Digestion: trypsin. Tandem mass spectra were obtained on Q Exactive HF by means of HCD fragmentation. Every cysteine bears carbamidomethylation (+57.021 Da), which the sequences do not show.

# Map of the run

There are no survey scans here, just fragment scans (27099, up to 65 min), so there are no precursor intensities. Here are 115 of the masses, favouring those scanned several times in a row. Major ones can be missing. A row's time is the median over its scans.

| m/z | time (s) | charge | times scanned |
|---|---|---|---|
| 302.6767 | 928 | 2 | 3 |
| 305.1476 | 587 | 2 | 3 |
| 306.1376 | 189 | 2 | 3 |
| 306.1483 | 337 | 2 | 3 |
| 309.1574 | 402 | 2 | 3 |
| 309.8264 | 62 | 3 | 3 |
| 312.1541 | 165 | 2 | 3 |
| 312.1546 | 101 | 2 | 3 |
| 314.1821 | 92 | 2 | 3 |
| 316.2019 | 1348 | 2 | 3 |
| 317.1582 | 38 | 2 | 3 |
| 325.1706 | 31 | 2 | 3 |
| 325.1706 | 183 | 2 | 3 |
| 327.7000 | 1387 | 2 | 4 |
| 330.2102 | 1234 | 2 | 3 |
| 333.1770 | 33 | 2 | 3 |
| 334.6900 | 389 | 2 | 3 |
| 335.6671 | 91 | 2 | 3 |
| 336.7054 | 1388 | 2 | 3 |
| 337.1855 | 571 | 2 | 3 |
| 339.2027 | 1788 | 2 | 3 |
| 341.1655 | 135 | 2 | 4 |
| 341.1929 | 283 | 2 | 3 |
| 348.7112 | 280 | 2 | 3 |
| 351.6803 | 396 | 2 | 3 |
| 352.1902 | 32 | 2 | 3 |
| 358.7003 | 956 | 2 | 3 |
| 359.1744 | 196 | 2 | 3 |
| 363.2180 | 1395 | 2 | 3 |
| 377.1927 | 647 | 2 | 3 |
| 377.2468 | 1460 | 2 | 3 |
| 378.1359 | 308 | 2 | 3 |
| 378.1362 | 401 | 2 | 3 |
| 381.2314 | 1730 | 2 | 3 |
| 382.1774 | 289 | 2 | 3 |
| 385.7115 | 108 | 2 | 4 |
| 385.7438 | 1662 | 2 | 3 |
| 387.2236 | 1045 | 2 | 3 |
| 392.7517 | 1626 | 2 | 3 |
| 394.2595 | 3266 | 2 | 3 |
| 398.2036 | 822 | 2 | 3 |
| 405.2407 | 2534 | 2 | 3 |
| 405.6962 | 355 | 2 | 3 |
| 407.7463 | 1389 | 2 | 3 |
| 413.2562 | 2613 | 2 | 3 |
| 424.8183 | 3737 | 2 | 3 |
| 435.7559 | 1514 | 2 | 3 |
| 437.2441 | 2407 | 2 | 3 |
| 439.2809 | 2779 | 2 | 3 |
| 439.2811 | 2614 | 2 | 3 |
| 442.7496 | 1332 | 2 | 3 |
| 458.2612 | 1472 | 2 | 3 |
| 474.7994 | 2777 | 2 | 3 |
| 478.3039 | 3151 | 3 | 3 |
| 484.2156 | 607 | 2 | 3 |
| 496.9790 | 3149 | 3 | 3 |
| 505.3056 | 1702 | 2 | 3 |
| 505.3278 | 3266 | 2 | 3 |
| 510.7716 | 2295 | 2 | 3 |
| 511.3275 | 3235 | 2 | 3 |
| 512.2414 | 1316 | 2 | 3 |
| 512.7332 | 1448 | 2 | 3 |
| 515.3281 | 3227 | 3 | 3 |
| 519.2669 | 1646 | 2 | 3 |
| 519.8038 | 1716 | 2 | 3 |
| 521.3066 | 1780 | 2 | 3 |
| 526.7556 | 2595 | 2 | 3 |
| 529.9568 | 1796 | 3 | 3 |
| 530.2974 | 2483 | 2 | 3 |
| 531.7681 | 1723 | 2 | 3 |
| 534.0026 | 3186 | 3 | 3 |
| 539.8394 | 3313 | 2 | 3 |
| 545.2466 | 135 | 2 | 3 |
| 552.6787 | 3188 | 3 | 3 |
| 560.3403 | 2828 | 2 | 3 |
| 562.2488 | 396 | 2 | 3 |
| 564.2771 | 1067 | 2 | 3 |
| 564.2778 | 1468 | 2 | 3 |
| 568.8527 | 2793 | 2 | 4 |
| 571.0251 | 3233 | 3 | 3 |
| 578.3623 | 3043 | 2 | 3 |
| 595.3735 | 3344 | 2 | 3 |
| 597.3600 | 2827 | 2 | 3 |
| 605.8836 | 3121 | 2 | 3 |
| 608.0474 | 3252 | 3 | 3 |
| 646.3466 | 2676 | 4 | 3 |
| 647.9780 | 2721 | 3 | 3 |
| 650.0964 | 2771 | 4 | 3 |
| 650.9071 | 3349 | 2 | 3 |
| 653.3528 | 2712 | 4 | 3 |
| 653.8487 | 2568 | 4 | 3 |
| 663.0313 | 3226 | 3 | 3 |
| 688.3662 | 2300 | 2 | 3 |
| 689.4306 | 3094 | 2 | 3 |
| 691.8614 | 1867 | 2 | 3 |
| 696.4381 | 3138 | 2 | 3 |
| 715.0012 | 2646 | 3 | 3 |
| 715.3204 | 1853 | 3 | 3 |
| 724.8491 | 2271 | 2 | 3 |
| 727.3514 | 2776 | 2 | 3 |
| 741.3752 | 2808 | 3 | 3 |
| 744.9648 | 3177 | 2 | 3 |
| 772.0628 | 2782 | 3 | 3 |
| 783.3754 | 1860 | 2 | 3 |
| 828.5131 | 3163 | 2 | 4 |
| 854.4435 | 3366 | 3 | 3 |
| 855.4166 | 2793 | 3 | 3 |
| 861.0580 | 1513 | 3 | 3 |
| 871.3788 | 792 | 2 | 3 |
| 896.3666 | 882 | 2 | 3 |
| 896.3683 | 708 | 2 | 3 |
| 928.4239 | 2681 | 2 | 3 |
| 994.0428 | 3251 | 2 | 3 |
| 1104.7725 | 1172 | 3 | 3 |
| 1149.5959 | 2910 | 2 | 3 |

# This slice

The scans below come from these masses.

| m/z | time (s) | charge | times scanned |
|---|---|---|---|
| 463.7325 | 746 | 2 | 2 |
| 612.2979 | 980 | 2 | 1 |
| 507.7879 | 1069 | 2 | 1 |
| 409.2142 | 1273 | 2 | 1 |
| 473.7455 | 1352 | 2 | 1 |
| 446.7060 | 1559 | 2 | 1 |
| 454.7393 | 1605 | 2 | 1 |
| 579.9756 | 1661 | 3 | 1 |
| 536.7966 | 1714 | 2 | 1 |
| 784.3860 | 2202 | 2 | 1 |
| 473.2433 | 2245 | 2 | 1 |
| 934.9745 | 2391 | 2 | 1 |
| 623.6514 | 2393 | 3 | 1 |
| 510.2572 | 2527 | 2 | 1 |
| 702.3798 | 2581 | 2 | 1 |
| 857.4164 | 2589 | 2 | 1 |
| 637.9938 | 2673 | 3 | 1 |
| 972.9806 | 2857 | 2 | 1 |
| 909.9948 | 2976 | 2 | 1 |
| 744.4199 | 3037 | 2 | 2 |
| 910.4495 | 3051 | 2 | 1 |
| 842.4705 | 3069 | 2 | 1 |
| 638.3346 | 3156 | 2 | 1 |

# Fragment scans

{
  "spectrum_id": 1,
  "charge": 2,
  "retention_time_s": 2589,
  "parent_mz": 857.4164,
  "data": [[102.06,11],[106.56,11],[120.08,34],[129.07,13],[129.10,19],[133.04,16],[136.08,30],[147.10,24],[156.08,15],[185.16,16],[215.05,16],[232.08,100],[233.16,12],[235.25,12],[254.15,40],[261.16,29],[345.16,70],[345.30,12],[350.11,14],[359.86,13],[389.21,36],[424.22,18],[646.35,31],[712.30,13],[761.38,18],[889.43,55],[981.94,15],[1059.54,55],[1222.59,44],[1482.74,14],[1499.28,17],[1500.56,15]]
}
Likeliest peptide: ACLFYGLGADGTVGANK (secure, 99%)
Explained peaks: b2 at 232.08 | b3 at 345.16 | y12 at 1059.54 | y10 at 889.43 | y13 at 1222.59 | y4 at 389.21 | F immonium at 120.08 | y7 at 646.35 | Y immonium at 136.08 | y2 at 261.16 | y1-H2O at 129.10 | LFY internal at 424.22 | y8 at 761.38 | C(cam) immonium at 133.04 | y15 at 1482.74 | GA internal at 129.07 | b6 at 712.30

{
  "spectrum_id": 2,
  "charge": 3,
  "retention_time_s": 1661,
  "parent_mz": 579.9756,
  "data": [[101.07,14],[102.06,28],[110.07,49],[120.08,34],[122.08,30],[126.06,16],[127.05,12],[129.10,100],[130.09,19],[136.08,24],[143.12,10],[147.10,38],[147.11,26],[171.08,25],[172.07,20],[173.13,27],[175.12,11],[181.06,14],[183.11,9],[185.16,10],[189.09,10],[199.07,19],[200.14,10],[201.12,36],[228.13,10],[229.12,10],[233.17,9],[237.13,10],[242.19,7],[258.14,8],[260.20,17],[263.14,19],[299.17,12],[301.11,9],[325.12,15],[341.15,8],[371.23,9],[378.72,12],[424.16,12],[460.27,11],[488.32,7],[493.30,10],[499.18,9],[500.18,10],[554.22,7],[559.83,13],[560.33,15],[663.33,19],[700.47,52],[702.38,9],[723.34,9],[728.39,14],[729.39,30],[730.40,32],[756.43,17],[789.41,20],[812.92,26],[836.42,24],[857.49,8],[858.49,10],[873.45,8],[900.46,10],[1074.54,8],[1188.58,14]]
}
Likeliest peptide: ISLVHNGDISNQAELK (secure, 99%)
Explained peaks: y1-H2O at 129.10 | H immonium at 110.07 | b2 at 201.12 | E immonium at 102.06 | a2 at 173.13 | y1 at 147.11 | y15(2+) at 812.92 | b8 at 836.42 | y7 at 789.41 | y1-NH3 at 130.09 | y12(2+) at 663.33 | y2 at 260.20 | Q immonium at 101.07 | y11 at 1188.58 | HNGD internal at 424.16 | y4 at 460.27 | b2-H2O at 183.11 | y3-H2O at 371.23 | y6 at 702.38 | y10 at 1074.54 | y2-H2O at 242.19

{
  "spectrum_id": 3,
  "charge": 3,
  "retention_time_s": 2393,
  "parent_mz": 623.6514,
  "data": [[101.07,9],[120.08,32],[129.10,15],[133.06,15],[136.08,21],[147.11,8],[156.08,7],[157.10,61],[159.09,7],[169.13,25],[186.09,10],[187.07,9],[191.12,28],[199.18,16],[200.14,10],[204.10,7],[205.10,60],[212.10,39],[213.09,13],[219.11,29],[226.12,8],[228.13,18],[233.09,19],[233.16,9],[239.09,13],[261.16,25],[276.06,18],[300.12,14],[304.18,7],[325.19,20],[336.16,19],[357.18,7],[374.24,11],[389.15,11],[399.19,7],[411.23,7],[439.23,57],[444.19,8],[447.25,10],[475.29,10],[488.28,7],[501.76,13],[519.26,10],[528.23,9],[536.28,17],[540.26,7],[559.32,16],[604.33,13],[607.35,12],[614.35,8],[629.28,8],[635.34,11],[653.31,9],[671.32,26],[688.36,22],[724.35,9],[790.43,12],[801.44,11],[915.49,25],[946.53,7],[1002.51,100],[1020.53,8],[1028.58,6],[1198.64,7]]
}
Likeliest peptide: TMPNLNPVPDSVETLNK (secure, 99%)
Explained peaks: y9 at 1002.51 | a2 at 205.10 | PNLN internal at 439.23 | b6 at 671.32 | y2 at 261.16 | PNL internal at 325.19 | b2 at 233.09 | PNLNP internal at 536.28 | y1-H2O at 129.10 | PDS internal at 300.12 | y9(2+) at 501.76 | y5 at 604.33 | y7 at 790.43 | y3 at 374.24 | y4 at 475.29 | PDSVE internal at 528.23 | b6-H2O at 653.31 | y1 at 147.11 | b4 at 444.19 | y11 at 1198.64 | VPDS internal at 399.19

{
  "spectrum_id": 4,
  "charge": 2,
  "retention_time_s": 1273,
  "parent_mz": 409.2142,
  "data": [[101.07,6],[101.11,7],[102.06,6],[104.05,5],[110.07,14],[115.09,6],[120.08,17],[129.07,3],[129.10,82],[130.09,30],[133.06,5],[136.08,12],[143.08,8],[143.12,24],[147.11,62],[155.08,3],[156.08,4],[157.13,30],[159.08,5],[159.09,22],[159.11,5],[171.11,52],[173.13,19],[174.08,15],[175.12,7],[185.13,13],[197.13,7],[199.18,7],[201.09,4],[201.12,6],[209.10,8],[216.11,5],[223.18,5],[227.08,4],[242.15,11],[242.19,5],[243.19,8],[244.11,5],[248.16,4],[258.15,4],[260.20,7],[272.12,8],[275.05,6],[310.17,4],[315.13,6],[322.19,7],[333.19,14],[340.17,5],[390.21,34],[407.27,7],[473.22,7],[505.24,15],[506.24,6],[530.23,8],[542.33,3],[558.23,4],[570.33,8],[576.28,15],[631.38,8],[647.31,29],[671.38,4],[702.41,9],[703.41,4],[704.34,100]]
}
Likeliest peptide: LGAADGWK (secure, 99%)
Explained peaks: y7 at 704.34 | y1-H2O at 129.10 | y1 at 147.11 | b2 at 171.11 | y3 at 390.21 | y1-NH3 at 130.09 | y6 at 647.31 | a2 at 143.12 | W immonium at 159.09 | y4 at 505.24 | y5 at 576.28 | y2 at 333.19 | b3 at 242.15 | AA internal at 143.08 | K immonium at 101.11 | GA-CO internal at 101.07 | GAAD internal at 315.13 | AA-CO internal at 115.09 | GW internal at 244.11 | GW-CO internal at 216.11 | GA internal at 129.07

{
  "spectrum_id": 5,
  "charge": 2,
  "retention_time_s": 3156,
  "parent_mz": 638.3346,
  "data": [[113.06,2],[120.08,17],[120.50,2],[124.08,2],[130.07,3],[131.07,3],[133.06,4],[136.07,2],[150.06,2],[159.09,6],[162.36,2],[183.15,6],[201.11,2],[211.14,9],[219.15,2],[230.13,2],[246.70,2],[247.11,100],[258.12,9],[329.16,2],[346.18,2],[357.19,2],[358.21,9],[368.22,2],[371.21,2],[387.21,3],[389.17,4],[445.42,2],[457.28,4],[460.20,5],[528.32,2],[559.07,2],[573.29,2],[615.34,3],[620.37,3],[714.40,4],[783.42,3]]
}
Likeliest peptide: WAIMAPIFVPM (secure, 99%)
Explained peaks: y2 at 247.11 | F immonium at 120.08 | PI internal at 211.14 | PIF internal at 358.21 | b2 at 258.12 | PI-CO internal at 183.15 | W immonium at 159.09 | PIFV internal at 457.28 | b7 at 783.42 | b5 at 573.29 | a2 at 230.13 | y3 at 346.18 | y1 at 150.06 | b3 at 371.21

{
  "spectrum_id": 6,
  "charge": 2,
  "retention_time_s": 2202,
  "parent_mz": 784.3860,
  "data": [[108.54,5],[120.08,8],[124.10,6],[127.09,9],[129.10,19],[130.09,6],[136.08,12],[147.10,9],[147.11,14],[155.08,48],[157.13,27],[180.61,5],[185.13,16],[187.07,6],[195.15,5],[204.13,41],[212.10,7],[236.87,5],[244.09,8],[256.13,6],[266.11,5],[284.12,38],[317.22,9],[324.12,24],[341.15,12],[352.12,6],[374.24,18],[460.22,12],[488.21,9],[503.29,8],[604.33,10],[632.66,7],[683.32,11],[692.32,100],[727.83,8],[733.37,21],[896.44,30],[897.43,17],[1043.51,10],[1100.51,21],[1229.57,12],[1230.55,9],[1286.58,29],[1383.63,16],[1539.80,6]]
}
Likeliest peptide: LAPGEGFYETEGLGK (secure, 99%)
Explained peaks: y13(2+) at 692.32 | PG internal at 155.08 | y2 at 204.13 | PGE internal at 284.12 | y8 at 896.44 | y12 at 1286.58 | a2 at 157.13 | y7 at 733.37 | y10 at 1100.51 | y1-H2O at 129.10 | y4 at 374.24 | b2 at 185.13 | y1 at 147.11 | PGEG internal at 341.15 | y11 at 1229.57 | Y immonium at 136.08 | y13-H2O(2+) at 683.32 | y9 at 1043.51 | y6 at 604.33 | PG-CO internal at 127.09 | y3 at 317.22 | F immonium at 120.08 | GEG internal at 244.09 | y5 at 503.29 | GE internal at 187.07 | y1-NH3 at 130.09 | PGE-H2O internal at 266.11

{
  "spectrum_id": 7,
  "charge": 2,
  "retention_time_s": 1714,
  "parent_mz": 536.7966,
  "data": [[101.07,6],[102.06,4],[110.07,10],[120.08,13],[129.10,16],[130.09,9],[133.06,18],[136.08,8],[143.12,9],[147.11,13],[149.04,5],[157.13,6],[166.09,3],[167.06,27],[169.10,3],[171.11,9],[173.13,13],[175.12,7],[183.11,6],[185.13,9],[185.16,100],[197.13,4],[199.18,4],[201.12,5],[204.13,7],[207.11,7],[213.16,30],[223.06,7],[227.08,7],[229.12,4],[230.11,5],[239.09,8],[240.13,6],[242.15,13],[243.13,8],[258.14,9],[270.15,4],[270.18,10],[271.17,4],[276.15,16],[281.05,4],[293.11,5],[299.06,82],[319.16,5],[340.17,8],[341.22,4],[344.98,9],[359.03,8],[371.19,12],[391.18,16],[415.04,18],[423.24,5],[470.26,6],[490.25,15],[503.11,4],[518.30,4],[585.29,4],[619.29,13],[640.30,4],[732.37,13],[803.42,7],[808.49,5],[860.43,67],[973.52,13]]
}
Likeliest peptide: VLGALEVDEK (secure, 99%)
Explained peaks: a2 at 185.16 | y8 at 860.43 | b2 at 213.16 | y1-H2O at 129.10 | y2 at 276.15 | y3 at 391.18 | y4 at 490.25 | y1 at 147.11 | y9 at 973.52 | y5 at 619.29 | LGA internal at 242.15 | y6 at 732.37 | GALE internal at 371.19 | b3 at 270.18 | LG internal at 171.11 | AL internal at 185.13 | y1-NH3 at 130.09 | y2-H2O at 258.14 | LG-CO internal at 143.12 | LE internal at 243.13 | y7 at 803.42 | AL-CO internal at 157.13 | EV-CO internal at 201.12 | E immonium at 102.06 | EV internal at 229.12 | b4 at 341.22

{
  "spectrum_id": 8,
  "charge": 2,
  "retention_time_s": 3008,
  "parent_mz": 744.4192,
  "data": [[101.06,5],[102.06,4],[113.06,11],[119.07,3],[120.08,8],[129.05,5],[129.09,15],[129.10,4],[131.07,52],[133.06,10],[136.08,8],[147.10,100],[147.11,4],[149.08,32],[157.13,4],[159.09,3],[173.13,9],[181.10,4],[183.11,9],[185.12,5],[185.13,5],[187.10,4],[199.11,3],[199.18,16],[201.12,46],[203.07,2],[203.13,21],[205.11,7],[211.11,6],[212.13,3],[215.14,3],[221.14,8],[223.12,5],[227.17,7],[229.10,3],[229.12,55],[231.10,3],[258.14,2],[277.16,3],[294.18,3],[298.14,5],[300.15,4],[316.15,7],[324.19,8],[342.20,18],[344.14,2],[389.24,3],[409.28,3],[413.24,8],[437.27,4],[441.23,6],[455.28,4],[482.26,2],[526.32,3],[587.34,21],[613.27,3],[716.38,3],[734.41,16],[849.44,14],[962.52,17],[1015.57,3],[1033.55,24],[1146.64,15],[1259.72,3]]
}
Likeliest peptide: EVIIALDFPTLEK (secure, 99%)
Explained peaks: b2 at 229.12 | a2 at 201.12 | y9 at 1033.55 | y5 at 587.34 | b3 at 342.20 | y8 at 962.52 | y6 at 734.41 | y10 at 1146.64 | y7 at 849.44 | b3-H2O at 324.19 | IALD internal at 413.24 | F immonium at 120.08 | PTLE internal at 441.23 | b2-H2O at 211.11 | y1-H2O at 129.10 | a1 at 102.06 | ALD internal at 300.15 | b4 at 455.28 | b4-H2O at 437.27 | y1 at 147.11 | y3 at 389.24 | y11 at 1259.72 | b5 at 526.32 | y2-H2O at 258.14

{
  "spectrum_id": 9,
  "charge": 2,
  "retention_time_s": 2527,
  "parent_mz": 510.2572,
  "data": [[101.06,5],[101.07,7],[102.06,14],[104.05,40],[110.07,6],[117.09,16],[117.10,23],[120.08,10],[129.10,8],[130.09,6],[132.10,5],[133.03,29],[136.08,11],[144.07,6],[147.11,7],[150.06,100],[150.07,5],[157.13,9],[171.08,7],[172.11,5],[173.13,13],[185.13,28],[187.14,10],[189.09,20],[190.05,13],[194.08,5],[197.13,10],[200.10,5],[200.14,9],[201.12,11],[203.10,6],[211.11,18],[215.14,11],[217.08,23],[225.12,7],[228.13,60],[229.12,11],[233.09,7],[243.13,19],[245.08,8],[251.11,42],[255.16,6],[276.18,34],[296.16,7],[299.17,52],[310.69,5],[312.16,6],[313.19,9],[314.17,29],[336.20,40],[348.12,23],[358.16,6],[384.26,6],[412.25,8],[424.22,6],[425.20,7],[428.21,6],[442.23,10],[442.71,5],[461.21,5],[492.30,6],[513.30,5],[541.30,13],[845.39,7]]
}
Likeliest peptide: VQALEIDTM (secure, 99%)
Explained peaks: y1 at 150.06 | b2 at 228.13 | b3 at 299.17 | y2 at 251.11 | M immonium at 104.05 | ALE internal at 314.17 | y3-H2O at 348.12 | b2-NH3 at 211.11 | E immonium at 102.06 | b5 at 541.30 | QALE internal at 442.23 | QAL internal at 313.19 | a2 at 200.14 | b4 at 412.25 | y2-H2O at 233.09 | ALE-H2O internal at 296.16 | Q immonium at 101.07 | a4 at 384.26 | EID internal at 358.16 | y4-H2O at 461.21 | a5 at 513.30

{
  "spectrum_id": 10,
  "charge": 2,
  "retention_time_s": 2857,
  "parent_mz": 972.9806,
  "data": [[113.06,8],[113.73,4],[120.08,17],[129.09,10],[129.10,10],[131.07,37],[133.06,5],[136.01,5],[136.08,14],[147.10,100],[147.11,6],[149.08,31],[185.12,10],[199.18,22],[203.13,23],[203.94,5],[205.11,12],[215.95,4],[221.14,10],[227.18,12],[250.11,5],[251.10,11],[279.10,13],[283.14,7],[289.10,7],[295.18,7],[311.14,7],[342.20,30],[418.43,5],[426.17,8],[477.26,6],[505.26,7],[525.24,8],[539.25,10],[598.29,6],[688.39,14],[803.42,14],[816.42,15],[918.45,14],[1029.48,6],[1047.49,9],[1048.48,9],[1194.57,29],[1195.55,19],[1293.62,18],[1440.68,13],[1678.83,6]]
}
Likeliest peptide: ILDYFVFEDDGKDQIK (secure, 99%)
Explained peaks: b3 at 342.20 | y10 at 1194.57 | a2 at 199.18 | y11 at 1293.62 | F immonium at 120.08 | y8 at 918.45 | y6 at 688.39 | y7 at 803.42 | Y immonium at 136.08 | y12 at 1440.68 | b2 at 227.18 | y1-H2O at 129.10 | y9 at 1047.49 | DYF internal at 426.17 | b4 at 505.26 | y9-H2O at 1029.48 | y1 at 147.11

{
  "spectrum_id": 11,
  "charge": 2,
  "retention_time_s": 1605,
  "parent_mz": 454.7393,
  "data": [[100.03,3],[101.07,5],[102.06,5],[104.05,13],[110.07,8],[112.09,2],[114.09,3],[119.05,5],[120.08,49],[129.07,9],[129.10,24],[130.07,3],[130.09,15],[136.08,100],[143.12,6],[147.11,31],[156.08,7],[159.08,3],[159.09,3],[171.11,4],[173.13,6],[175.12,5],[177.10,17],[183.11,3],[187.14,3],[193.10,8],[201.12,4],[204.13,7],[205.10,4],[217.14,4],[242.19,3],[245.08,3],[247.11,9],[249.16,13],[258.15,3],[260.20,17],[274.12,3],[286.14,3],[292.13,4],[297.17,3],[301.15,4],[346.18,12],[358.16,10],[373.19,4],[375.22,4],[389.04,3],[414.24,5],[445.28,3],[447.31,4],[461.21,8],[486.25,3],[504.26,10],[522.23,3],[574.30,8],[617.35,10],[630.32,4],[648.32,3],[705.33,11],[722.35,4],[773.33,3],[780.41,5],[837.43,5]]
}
Likeliest peptide: AGYIEDLK (secure, 99%)
Explained peaks: Y immonium at 136.08 | y1 at 147.11 | y1-H2O at 129.10 | y2 at 260.20 | y1-NH3 at 130.09 | y4 at 504.26 | IED internal at 358.16 | y5 at 617.35 | b2 at 129.07 | y6 at 780.41 | a2 at 101.07 | E immonium at 102.06 | y7 at 837.43 | b3 at 292.13 | y3 at 375.22 | ED internal at 245.08 | y4-H2O at 486.25 | b3-H2O at 274.12 | y2-H2O at 242.19

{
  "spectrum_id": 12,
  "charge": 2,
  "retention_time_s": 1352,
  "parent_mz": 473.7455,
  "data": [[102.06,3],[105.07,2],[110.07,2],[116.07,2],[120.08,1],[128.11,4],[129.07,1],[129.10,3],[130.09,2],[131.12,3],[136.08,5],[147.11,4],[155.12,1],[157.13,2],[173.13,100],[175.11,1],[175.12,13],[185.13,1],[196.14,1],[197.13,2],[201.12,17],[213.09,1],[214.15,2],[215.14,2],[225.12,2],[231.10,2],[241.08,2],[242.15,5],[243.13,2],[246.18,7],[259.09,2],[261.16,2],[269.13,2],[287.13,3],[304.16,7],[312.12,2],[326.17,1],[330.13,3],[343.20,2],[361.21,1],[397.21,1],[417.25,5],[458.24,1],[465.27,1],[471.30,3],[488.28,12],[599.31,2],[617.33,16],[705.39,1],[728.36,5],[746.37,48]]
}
Likeliest peptide: SIEEAIER (secure, 99%)
Explained peaks: a2 at 173.13 | y6 at 746.37 | b2 at 201.12 | y5 at 617.33 | y1 at 175.12 | y4 at 488.28 | y2 at 304.16 | y6-H2O at 728.36 | y3 at 417.25 | y2-NH3 at 287.13 | E immonium at 102.06 | EEA internal at 330.13 | IE-CO internal at 215.14 | IE internal at 243.13 | IE-H2O internal at 225.12 | EE-H2O internal at 241.08 | AI-CO internal at 157.13 | y5-H2O at 599.31 | EE internal at 259.09 | EEA-H2O internal at 312.12 | EE-CO internal at 231.10 | AI internal at 185.13

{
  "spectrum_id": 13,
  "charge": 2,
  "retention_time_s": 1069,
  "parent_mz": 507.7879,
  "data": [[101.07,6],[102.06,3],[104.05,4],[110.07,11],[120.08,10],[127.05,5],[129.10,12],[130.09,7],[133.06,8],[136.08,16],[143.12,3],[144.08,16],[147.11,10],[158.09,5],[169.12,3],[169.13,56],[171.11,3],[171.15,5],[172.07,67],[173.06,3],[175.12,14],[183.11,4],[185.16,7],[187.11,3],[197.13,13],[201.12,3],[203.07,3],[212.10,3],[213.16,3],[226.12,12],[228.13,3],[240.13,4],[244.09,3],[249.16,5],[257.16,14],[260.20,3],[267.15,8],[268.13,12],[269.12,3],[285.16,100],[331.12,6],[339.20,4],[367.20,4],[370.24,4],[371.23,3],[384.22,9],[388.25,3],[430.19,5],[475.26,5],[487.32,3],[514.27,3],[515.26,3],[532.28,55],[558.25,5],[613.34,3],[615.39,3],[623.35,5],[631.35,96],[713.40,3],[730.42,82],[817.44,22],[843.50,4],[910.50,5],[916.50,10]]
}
Likeliest peptide: NGLVVGTQAR (secure, 99%)
Explained peaks: b3 at 285.16 | y6 at 631.35 | y7 at 730.42 | b2 at 172.07 | y5 at 532.28 | a2 at 144.08 | y1 at 175.12 | a3 at 257.16 | b3-NH3 at 268.13 | b4 at 384.22 | b3-H2O at 267.15 | LV-CO internal at 185.16 | Q immonium at 101.07 | b7-H2O at 623.35 | y4 at 475.26 | y1-NH3 at 158.09 | y8 at 843.50 | b4-NH3 at 367.20 | y7-NH3 at 713.40 | y5-NH3 at 515.26 | LV internal at 213.16 | GL internal at 171.11 | y6-H2O at 613.34 | y5-H2O at 514.27 | GL-CO internal at 143.12

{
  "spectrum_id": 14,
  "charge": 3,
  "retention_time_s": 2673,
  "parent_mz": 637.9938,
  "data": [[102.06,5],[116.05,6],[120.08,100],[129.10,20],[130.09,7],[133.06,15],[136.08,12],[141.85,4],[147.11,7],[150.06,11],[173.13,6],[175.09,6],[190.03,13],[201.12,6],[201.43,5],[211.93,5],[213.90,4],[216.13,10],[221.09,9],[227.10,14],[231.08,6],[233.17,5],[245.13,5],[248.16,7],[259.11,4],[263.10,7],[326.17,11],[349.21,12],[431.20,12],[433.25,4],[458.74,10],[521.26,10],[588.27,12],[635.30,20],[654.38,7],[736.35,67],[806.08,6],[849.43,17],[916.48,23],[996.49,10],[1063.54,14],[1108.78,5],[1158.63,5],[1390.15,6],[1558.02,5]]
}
Likeliest peptide: ISKPEVFDFITNGDTTK (secure, 99%)
Explained peaks: F immonium at 120.08 | y7 at 736.35 | b8 at 916.48 | y1-H2O at 129.10 | y6 at 635.30 | y8 at 849.43 | PE internal at 227.10 | b9 at 1063.54 | y3 at 349.21 | PEVFD internal at 588.27 | PEV internal at 326.17 | SK internal at 216.13 | y5 at 521.26 | b8(2+) at 458.74 | FD internal at 263.10 | y1 at 147.11 | b6 at 654.38 | y1-NH3 at 130.09 | y2 at 248.16 | a2 at 173.13 | b2 at 201.12 | E immonium at 102.06

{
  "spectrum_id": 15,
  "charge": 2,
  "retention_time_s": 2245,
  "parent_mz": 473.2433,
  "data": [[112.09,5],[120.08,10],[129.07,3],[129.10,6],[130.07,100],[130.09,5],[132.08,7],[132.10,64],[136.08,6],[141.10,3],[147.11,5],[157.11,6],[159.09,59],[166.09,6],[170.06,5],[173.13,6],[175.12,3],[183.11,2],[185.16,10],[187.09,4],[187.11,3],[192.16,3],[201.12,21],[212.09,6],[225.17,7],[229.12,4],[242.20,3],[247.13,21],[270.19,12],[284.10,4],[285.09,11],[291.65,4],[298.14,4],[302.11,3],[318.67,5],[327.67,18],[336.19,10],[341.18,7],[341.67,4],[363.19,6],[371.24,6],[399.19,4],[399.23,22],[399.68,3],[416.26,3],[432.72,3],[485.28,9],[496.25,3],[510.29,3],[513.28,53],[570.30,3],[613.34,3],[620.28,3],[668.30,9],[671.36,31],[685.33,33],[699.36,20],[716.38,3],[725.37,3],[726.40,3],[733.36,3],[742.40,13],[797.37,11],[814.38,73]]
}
Likeliest peptide: RLENWDI (secure, 98%)
Explained peaks: b6 at 814.38 | y1 at 132.10 | W immonium at 159.09 | b4 at 513.28 | a5 at 671.36 | b3 at 399.23 | y2 at 247.13 | b5 at 699.36 | b2 at 270.19 | b6-NH3 at 797.37 | a4 at 485.28 | b5-H2O(2+) at 341.18 | a3 at 371.24 | R-NH3 immonium at 112.09 | y2-H2O at 229.12 | b5-NH3(2+) at 341.67 | b6-NH3(2+) at 399.19 | b4-NH3 at 496.25 | WD internal at 302.11 | a2 at 242.20

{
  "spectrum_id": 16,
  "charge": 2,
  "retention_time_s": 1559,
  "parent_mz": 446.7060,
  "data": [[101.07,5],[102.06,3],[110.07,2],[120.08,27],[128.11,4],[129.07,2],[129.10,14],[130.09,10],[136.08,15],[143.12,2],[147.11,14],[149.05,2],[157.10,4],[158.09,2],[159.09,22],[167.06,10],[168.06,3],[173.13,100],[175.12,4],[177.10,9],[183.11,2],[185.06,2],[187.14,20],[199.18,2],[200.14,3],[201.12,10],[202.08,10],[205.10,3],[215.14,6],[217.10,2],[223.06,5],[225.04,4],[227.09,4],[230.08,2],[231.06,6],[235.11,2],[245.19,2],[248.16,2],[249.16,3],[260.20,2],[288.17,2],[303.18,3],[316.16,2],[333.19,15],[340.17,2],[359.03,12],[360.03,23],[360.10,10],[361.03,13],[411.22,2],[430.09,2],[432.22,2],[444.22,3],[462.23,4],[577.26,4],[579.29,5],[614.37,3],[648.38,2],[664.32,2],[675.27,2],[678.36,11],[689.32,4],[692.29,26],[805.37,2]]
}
Likeliest peptide: SLDDEWK (secure, 99%)
Explained peaks: a2 at 173.13 | y5 at 692.29 | W immonium at 159.09 | y2 at 333.19 | y1-H2O at 129.10 | y1 at 147.11 | DDE internal at 360.10 | b2 at 201.12 | y1-NH3 at 130.09 | DD internal at 231.06 | y4 at 577.26 | y3 at 462.23 | y3-H2O at 444.22 | E immonium at 102.06 | y6 at 805.37 | y2-NH3 at 316.16 | b2-H2O at 183.11

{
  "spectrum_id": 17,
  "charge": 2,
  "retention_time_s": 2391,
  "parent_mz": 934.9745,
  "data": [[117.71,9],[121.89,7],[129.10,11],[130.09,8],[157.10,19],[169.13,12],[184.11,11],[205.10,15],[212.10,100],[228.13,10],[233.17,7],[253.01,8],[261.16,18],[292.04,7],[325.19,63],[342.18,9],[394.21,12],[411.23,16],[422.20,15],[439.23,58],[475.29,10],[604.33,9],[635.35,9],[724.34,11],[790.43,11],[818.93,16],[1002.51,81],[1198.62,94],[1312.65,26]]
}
The same neutral mass as scan 3, at another charge and at about the same time. Recurring here: that scan's y2, y4, y5, y7, y9 and y11.
Likeliest peptide: TMPNLNPVPDSVETLNK (secure, 99%)
Explained peaks: PN internal at 212.10 | y11 at 1198.62 | y9 at 1002.51 | PNL internal at 325.19 | PNLN internal at 439.23 | y12 at 1312.65 | y2 at 261.16 | y15(2+) at 818.93 | a2 at 205.10 | y7 at 790.43 | y1-H2O at 129.10 | PN-CO internal at 184.11 | y4 at 475.29 | NL internal at 228.13 | PNLNPV internal at 635.35 | y5 at 604.33 | NLN internal at 342.18 | y1-NH3 at 130.09

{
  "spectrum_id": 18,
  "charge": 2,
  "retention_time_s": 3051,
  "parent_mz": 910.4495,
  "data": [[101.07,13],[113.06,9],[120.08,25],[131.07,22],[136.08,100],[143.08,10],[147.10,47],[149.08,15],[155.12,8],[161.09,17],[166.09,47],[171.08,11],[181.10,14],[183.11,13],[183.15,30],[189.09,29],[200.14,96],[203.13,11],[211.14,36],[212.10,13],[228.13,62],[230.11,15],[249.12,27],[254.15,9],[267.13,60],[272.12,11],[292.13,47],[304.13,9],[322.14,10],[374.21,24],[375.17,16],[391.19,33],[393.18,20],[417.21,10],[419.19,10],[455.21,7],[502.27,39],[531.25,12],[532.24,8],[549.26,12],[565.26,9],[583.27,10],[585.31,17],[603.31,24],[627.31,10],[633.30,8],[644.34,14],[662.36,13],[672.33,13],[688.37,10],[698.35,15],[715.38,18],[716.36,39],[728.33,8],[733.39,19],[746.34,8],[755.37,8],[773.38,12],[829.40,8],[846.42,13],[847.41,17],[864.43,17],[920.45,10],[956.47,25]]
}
Likeliest peptide: NLYGTLAMPIYQTSTF (secure, 99%)
Explained peaks: Y immonium at 136.08 | a2 at 200.14 | b2 at 228.13 | y2 at 267.13 | YQ internal at 292.13 | y1 at 166.09 | b7-NH3 at 716.36 | PIYQ internal at 502.27 | PI internal at 211.14 | b3 at 391.19 | PI-CO internal at 183.15 | TS internal at 189.09 | y2-H2O at 249.12 | y8 at 956.47 | F immonium at 120.08 | PIYQT internal at 603.31 | PIY internal at 374.21 | YQT internal at 393.18 | b7 at 733.39 | b7-H2O at 715.38 | b8 at 864.43 | TS-CO internal at 161.09 | b8-NH3 at 847.41 | YQT-H2O internal at 375.17 | QT internal at 230.11 | b6-H2O at 644.34 | b8-H2O at 846.42 | Q immonium at 101.07 | QT-H2O internal at 212.10 | b6 at 662.36 | b5-H2O at 531.25 | b5 at 549.26 | TS-H2O internal at 171.08 | y5 at 583.27 | YGT internal at 322.14 | YGT-H2O internal at 304.13 | y5-H2O at 565.26 | y6-H2O at 728.33 | b5-NH3 at 532.24 | y6 at 746.34 | y4 at 455.21

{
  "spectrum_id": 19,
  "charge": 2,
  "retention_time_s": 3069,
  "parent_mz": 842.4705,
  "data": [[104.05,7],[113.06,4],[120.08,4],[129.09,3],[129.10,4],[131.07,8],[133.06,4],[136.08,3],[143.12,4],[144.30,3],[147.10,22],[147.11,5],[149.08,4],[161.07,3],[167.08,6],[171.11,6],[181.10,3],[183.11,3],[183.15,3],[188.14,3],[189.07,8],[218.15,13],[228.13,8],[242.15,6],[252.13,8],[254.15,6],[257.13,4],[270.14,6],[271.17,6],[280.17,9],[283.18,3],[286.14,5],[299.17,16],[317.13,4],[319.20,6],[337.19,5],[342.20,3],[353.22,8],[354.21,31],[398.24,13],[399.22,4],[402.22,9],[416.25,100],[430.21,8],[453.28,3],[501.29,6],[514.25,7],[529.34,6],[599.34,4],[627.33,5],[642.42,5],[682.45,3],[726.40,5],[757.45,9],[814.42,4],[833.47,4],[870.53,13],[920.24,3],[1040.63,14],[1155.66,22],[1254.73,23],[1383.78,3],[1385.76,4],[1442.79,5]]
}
Likeliest peptide: AGLGMVDGILDLIPTAK (secure, 99%)
Explained peaks: y4 at 416.25 | y12 at 1254.73 | y11 at 1155.66 | b4 at 299.17 | y10 at 1040.63 | y8 at 870.53 | y4-H2O at 398.24 | y2 at 218.15 | a5 at 402.22 | y7 at 757.45 | GM internal at 189.07 | b5 at 430.21 | PTA-H2O internal at 252.13 | GLG internal at 228.13 | M immonium at 104.05 | a4 at 271.17 | GL internal at 171.11 | PTA internal at 270.14 | y5 at 529.34 | b3 at 242.15 | y3 at 319.20 | y14 at 1442.79 | DGI internal at 286.14 | y6 at 642.42 | y1 at 147.11 | b9 at 814.42 | y1-H2O at 129.10 | y4-NH3 at 399.22 | GL-CO internal at 143.12 | p-H2O(2+) at 833.47 | y13 at 1385.76 | ILD internal at 342.20 | GM-CO internal at 161.07

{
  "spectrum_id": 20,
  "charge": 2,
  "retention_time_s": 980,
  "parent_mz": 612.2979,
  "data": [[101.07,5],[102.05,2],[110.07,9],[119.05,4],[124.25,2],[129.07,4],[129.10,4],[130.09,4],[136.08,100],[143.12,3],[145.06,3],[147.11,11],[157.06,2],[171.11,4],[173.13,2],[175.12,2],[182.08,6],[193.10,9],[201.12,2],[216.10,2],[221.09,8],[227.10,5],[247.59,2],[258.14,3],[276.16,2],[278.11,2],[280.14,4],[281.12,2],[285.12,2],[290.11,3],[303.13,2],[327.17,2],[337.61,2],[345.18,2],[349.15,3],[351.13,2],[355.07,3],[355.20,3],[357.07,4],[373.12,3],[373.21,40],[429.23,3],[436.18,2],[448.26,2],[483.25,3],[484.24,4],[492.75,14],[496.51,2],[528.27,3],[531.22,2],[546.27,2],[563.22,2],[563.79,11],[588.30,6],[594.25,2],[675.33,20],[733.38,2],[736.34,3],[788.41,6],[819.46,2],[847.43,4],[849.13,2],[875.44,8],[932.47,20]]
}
Likeliest peptide: AGYGSISSQPEK (secure, 99%)
Explained peaks: Y immonium at 136.08 | y3 at 373.21 | y9 at 932.47 | y6 at 675.33 | y1 at 147.11 | GY-CO internal at 193.10 | y8 at 875.44 | GY internal at 221.09 | y5 at 588.30 | y7 at 788.41 | PE internal at 227.10 | a2 at 101.07 | b2 at 129.07 | y1-H2O at 129.10 | y4-NH3 at 484.24 | y1-NH3 at 130.09 | y3-H2O at 355.20 | y4-H2O at 483.25 | b4 at 349.15 | y8-H2O(2+) at 429.23 | GS internal at 145.06 | y2-H2O at 258.14 | SI internal at 201.12 | E immonium at 102.05 | GSIS internal at 345.18 | SQ internal at 216.10 | SSQ internal at 303.13 | y2 at 276.16 | SSQ-H2O internal at 285.12 | SI-CO internal at 173.13 | b5 at 436.18 | GYG internal at 278.11

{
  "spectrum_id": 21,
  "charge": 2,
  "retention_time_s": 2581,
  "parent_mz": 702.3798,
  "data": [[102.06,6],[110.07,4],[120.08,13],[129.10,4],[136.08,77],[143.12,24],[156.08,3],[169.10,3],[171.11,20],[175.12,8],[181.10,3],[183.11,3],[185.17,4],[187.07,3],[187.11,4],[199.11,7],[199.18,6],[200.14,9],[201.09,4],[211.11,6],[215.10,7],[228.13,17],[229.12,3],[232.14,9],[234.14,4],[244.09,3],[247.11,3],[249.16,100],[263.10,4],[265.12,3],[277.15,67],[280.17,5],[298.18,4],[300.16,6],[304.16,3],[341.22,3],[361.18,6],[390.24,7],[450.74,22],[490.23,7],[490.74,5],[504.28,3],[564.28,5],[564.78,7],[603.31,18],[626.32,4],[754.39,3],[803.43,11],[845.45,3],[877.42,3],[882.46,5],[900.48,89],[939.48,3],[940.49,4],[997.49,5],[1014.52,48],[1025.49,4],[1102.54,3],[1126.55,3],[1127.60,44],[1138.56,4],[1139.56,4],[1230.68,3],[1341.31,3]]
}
Likeliest peptide: YIINPTVLEEGR (secure, 99%)
Explained peaks: a2 at 249.16 | y8 at 900.48 | Y immonium at 136.08 | b2 at 277.15 | y9 at 1014.52 | y10 at 1127.60 | y8(2+) at 450.74 | PT-CO internal at 171.11 | y5 at 603.31 | IN internal at 228.13 | y7 at 803.43 | y2 at 232.14 | IN-CO internal at 200.14 | y1 at 175.12 | y4 at 490.23 | PT internal at 199.11 | b3 at 390.24 | y3 at 361.18 | E immonium at 102.06 | PTV-H2O internal at 280.17 | y8-H2O at 882.46 | y9-NH3 at 997.49 | PTV internal at 298.18 | PT-H2O internal at 181.10 | b4 at 504.28 | IIN internal at 341.22 | EG internal at 187.07

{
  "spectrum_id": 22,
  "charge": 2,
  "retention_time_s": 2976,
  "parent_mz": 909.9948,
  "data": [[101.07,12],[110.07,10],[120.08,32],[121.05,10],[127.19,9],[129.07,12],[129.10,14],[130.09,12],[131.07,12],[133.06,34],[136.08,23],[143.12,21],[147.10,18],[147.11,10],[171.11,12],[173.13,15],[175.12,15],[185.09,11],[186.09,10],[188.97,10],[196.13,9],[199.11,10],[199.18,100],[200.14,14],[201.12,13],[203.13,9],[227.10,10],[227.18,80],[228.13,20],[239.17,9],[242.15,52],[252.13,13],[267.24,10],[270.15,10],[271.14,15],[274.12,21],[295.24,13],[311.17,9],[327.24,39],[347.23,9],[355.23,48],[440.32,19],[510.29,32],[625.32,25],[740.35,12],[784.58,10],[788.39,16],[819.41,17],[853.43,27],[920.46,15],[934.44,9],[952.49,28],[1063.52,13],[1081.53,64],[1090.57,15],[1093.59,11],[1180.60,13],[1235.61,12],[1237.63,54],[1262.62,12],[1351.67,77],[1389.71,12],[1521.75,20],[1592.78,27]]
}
Likeliest peptide: ILAGINGVEVLDDYTVK (secure, 99%)
Explained peaks: a2 at 199.18 | b2 at 227.18 | y12 at 1351.67 | y9 at 1081.53 | y11 at 1237.63 | LAG internal at 242.15 | b4 at 355.23 | a4 at 327.24 | y4 at 510.29 | y8 at 952.49 | y7 at 853.43 | y5 at 625.32 | Y immonium at 136.08 | GI-CO internal at 143.12 | IN internal at 228.13 | y15-NH3(2+) at 788.39 | TV-CO internal at 173.13 | NGV internal at 271.14 | y1-H2O at 129.10 | IN-CO internal at 200.14 | y9-H2O at 1063.52 | TV internal at 201.12 | y10 at 1180.60 | y6 at 740.35 | GI internal at 171.11 | AG internal at 129.07 | AG-CO internal at 101.07 | y1-NH3 at 130.09 | y1 at 147.11 | y3 at 347.23

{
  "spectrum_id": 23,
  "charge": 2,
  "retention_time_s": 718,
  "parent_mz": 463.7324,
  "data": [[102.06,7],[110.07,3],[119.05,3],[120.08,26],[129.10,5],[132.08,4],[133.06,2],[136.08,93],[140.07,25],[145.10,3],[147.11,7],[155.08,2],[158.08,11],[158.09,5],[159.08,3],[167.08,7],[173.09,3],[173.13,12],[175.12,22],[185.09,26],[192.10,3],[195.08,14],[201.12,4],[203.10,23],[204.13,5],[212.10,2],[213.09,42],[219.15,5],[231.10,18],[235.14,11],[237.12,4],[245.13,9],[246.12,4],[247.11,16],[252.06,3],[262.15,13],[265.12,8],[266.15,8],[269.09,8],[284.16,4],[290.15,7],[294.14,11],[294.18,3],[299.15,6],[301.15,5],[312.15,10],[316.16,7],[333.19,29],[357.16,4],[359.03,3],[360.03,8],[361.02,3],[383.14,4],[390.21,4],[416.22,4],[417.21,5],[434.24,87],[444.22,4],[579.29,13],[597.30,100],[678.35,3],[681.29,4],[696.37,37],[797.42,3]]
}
Likeliest peptide: ETVYTASR (secure, 99%)
Explained peaks: y5 at 597.30 | Y immonium at 136.08 | y4 at 434.24 | b2-H2O at 213.09 | y6 at 696.37 | y3 at 333.19 | a2 at 203.10 | y1 at 175.12 | b2 at 231.10 | YT-H2O internal at 247.11 | y2 at 262.15 | y5-H2O at 579.29 | TV-CO internal at 173.13 | b3-H2O at 312.15 | y2-NH3 at 245.13 | YT internal at 265.12 | y5-H2O(2+) at 290.15 | a1 at 102.06 | y3-NH3 at 316.16 | y5(2+) at 299.15 | y1-NH3 at 158.09 | y4-NH3 at 417.21 | y4-H2O at 416.22 | y7-H2O(2+) at 390.21 | YT-CO internal at 237.12 | TV internal at 201.12 | y7 at 797.42 | TA internal at 173.09 | y6-H2O at 678.35 | TA-CO internal at 145.10 | AS internal at 159.08 | TA-H2O internal at 155.08

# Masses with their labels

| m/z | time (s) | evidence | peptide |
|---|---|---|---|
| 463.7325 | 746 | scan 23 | ETVYTASR |
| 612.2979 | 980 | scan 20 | AGYGSISSQPEK |
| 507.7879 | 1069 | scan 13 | NGLVVGTQAR |
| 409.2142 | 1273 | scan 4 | LGAADGWK |
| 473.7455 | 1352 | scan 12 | SIEEAIER |
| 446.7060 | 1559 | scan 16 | SLDDEWK |
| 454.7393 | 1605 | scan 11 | AGYIEDLK |
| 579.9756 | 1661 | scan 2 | ISLVHNGDISNQAELK |
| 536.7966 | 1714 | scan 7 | VLGALEVDEK |
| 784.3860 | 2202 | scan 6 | LAPGEGFYETEGLGK |
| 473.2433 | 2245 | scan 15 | RLENWDI |
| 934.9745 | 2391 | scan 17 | TMPNLNPVPDSVETLNK |
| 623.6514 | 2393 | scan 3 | TMPNLNPVPDSVETLNK |
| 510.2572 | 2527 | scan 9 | VQALEIDTM |
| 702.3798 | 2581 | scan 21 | YIINPTVLEEGR |
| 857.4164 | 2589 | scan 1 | ACLFYGLGADGTVGANK |
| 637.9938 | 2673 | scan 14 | ISKPEVFDFITNGDTTK |
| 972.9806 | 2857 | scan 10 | ILDYFVFEDDGKDQIK |
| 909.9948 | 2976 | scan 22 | ILAGINGVEVLDDYTVK |
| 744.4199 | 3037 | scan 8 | EVIIALDFPTLEK |
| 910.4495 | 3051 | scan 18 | NLYGTLAMPIYQTSTF |
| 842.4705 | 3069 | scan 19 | AGLGMVDGILDLIPTAK |
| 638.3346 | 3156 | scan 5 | WAIMAPIFVPM |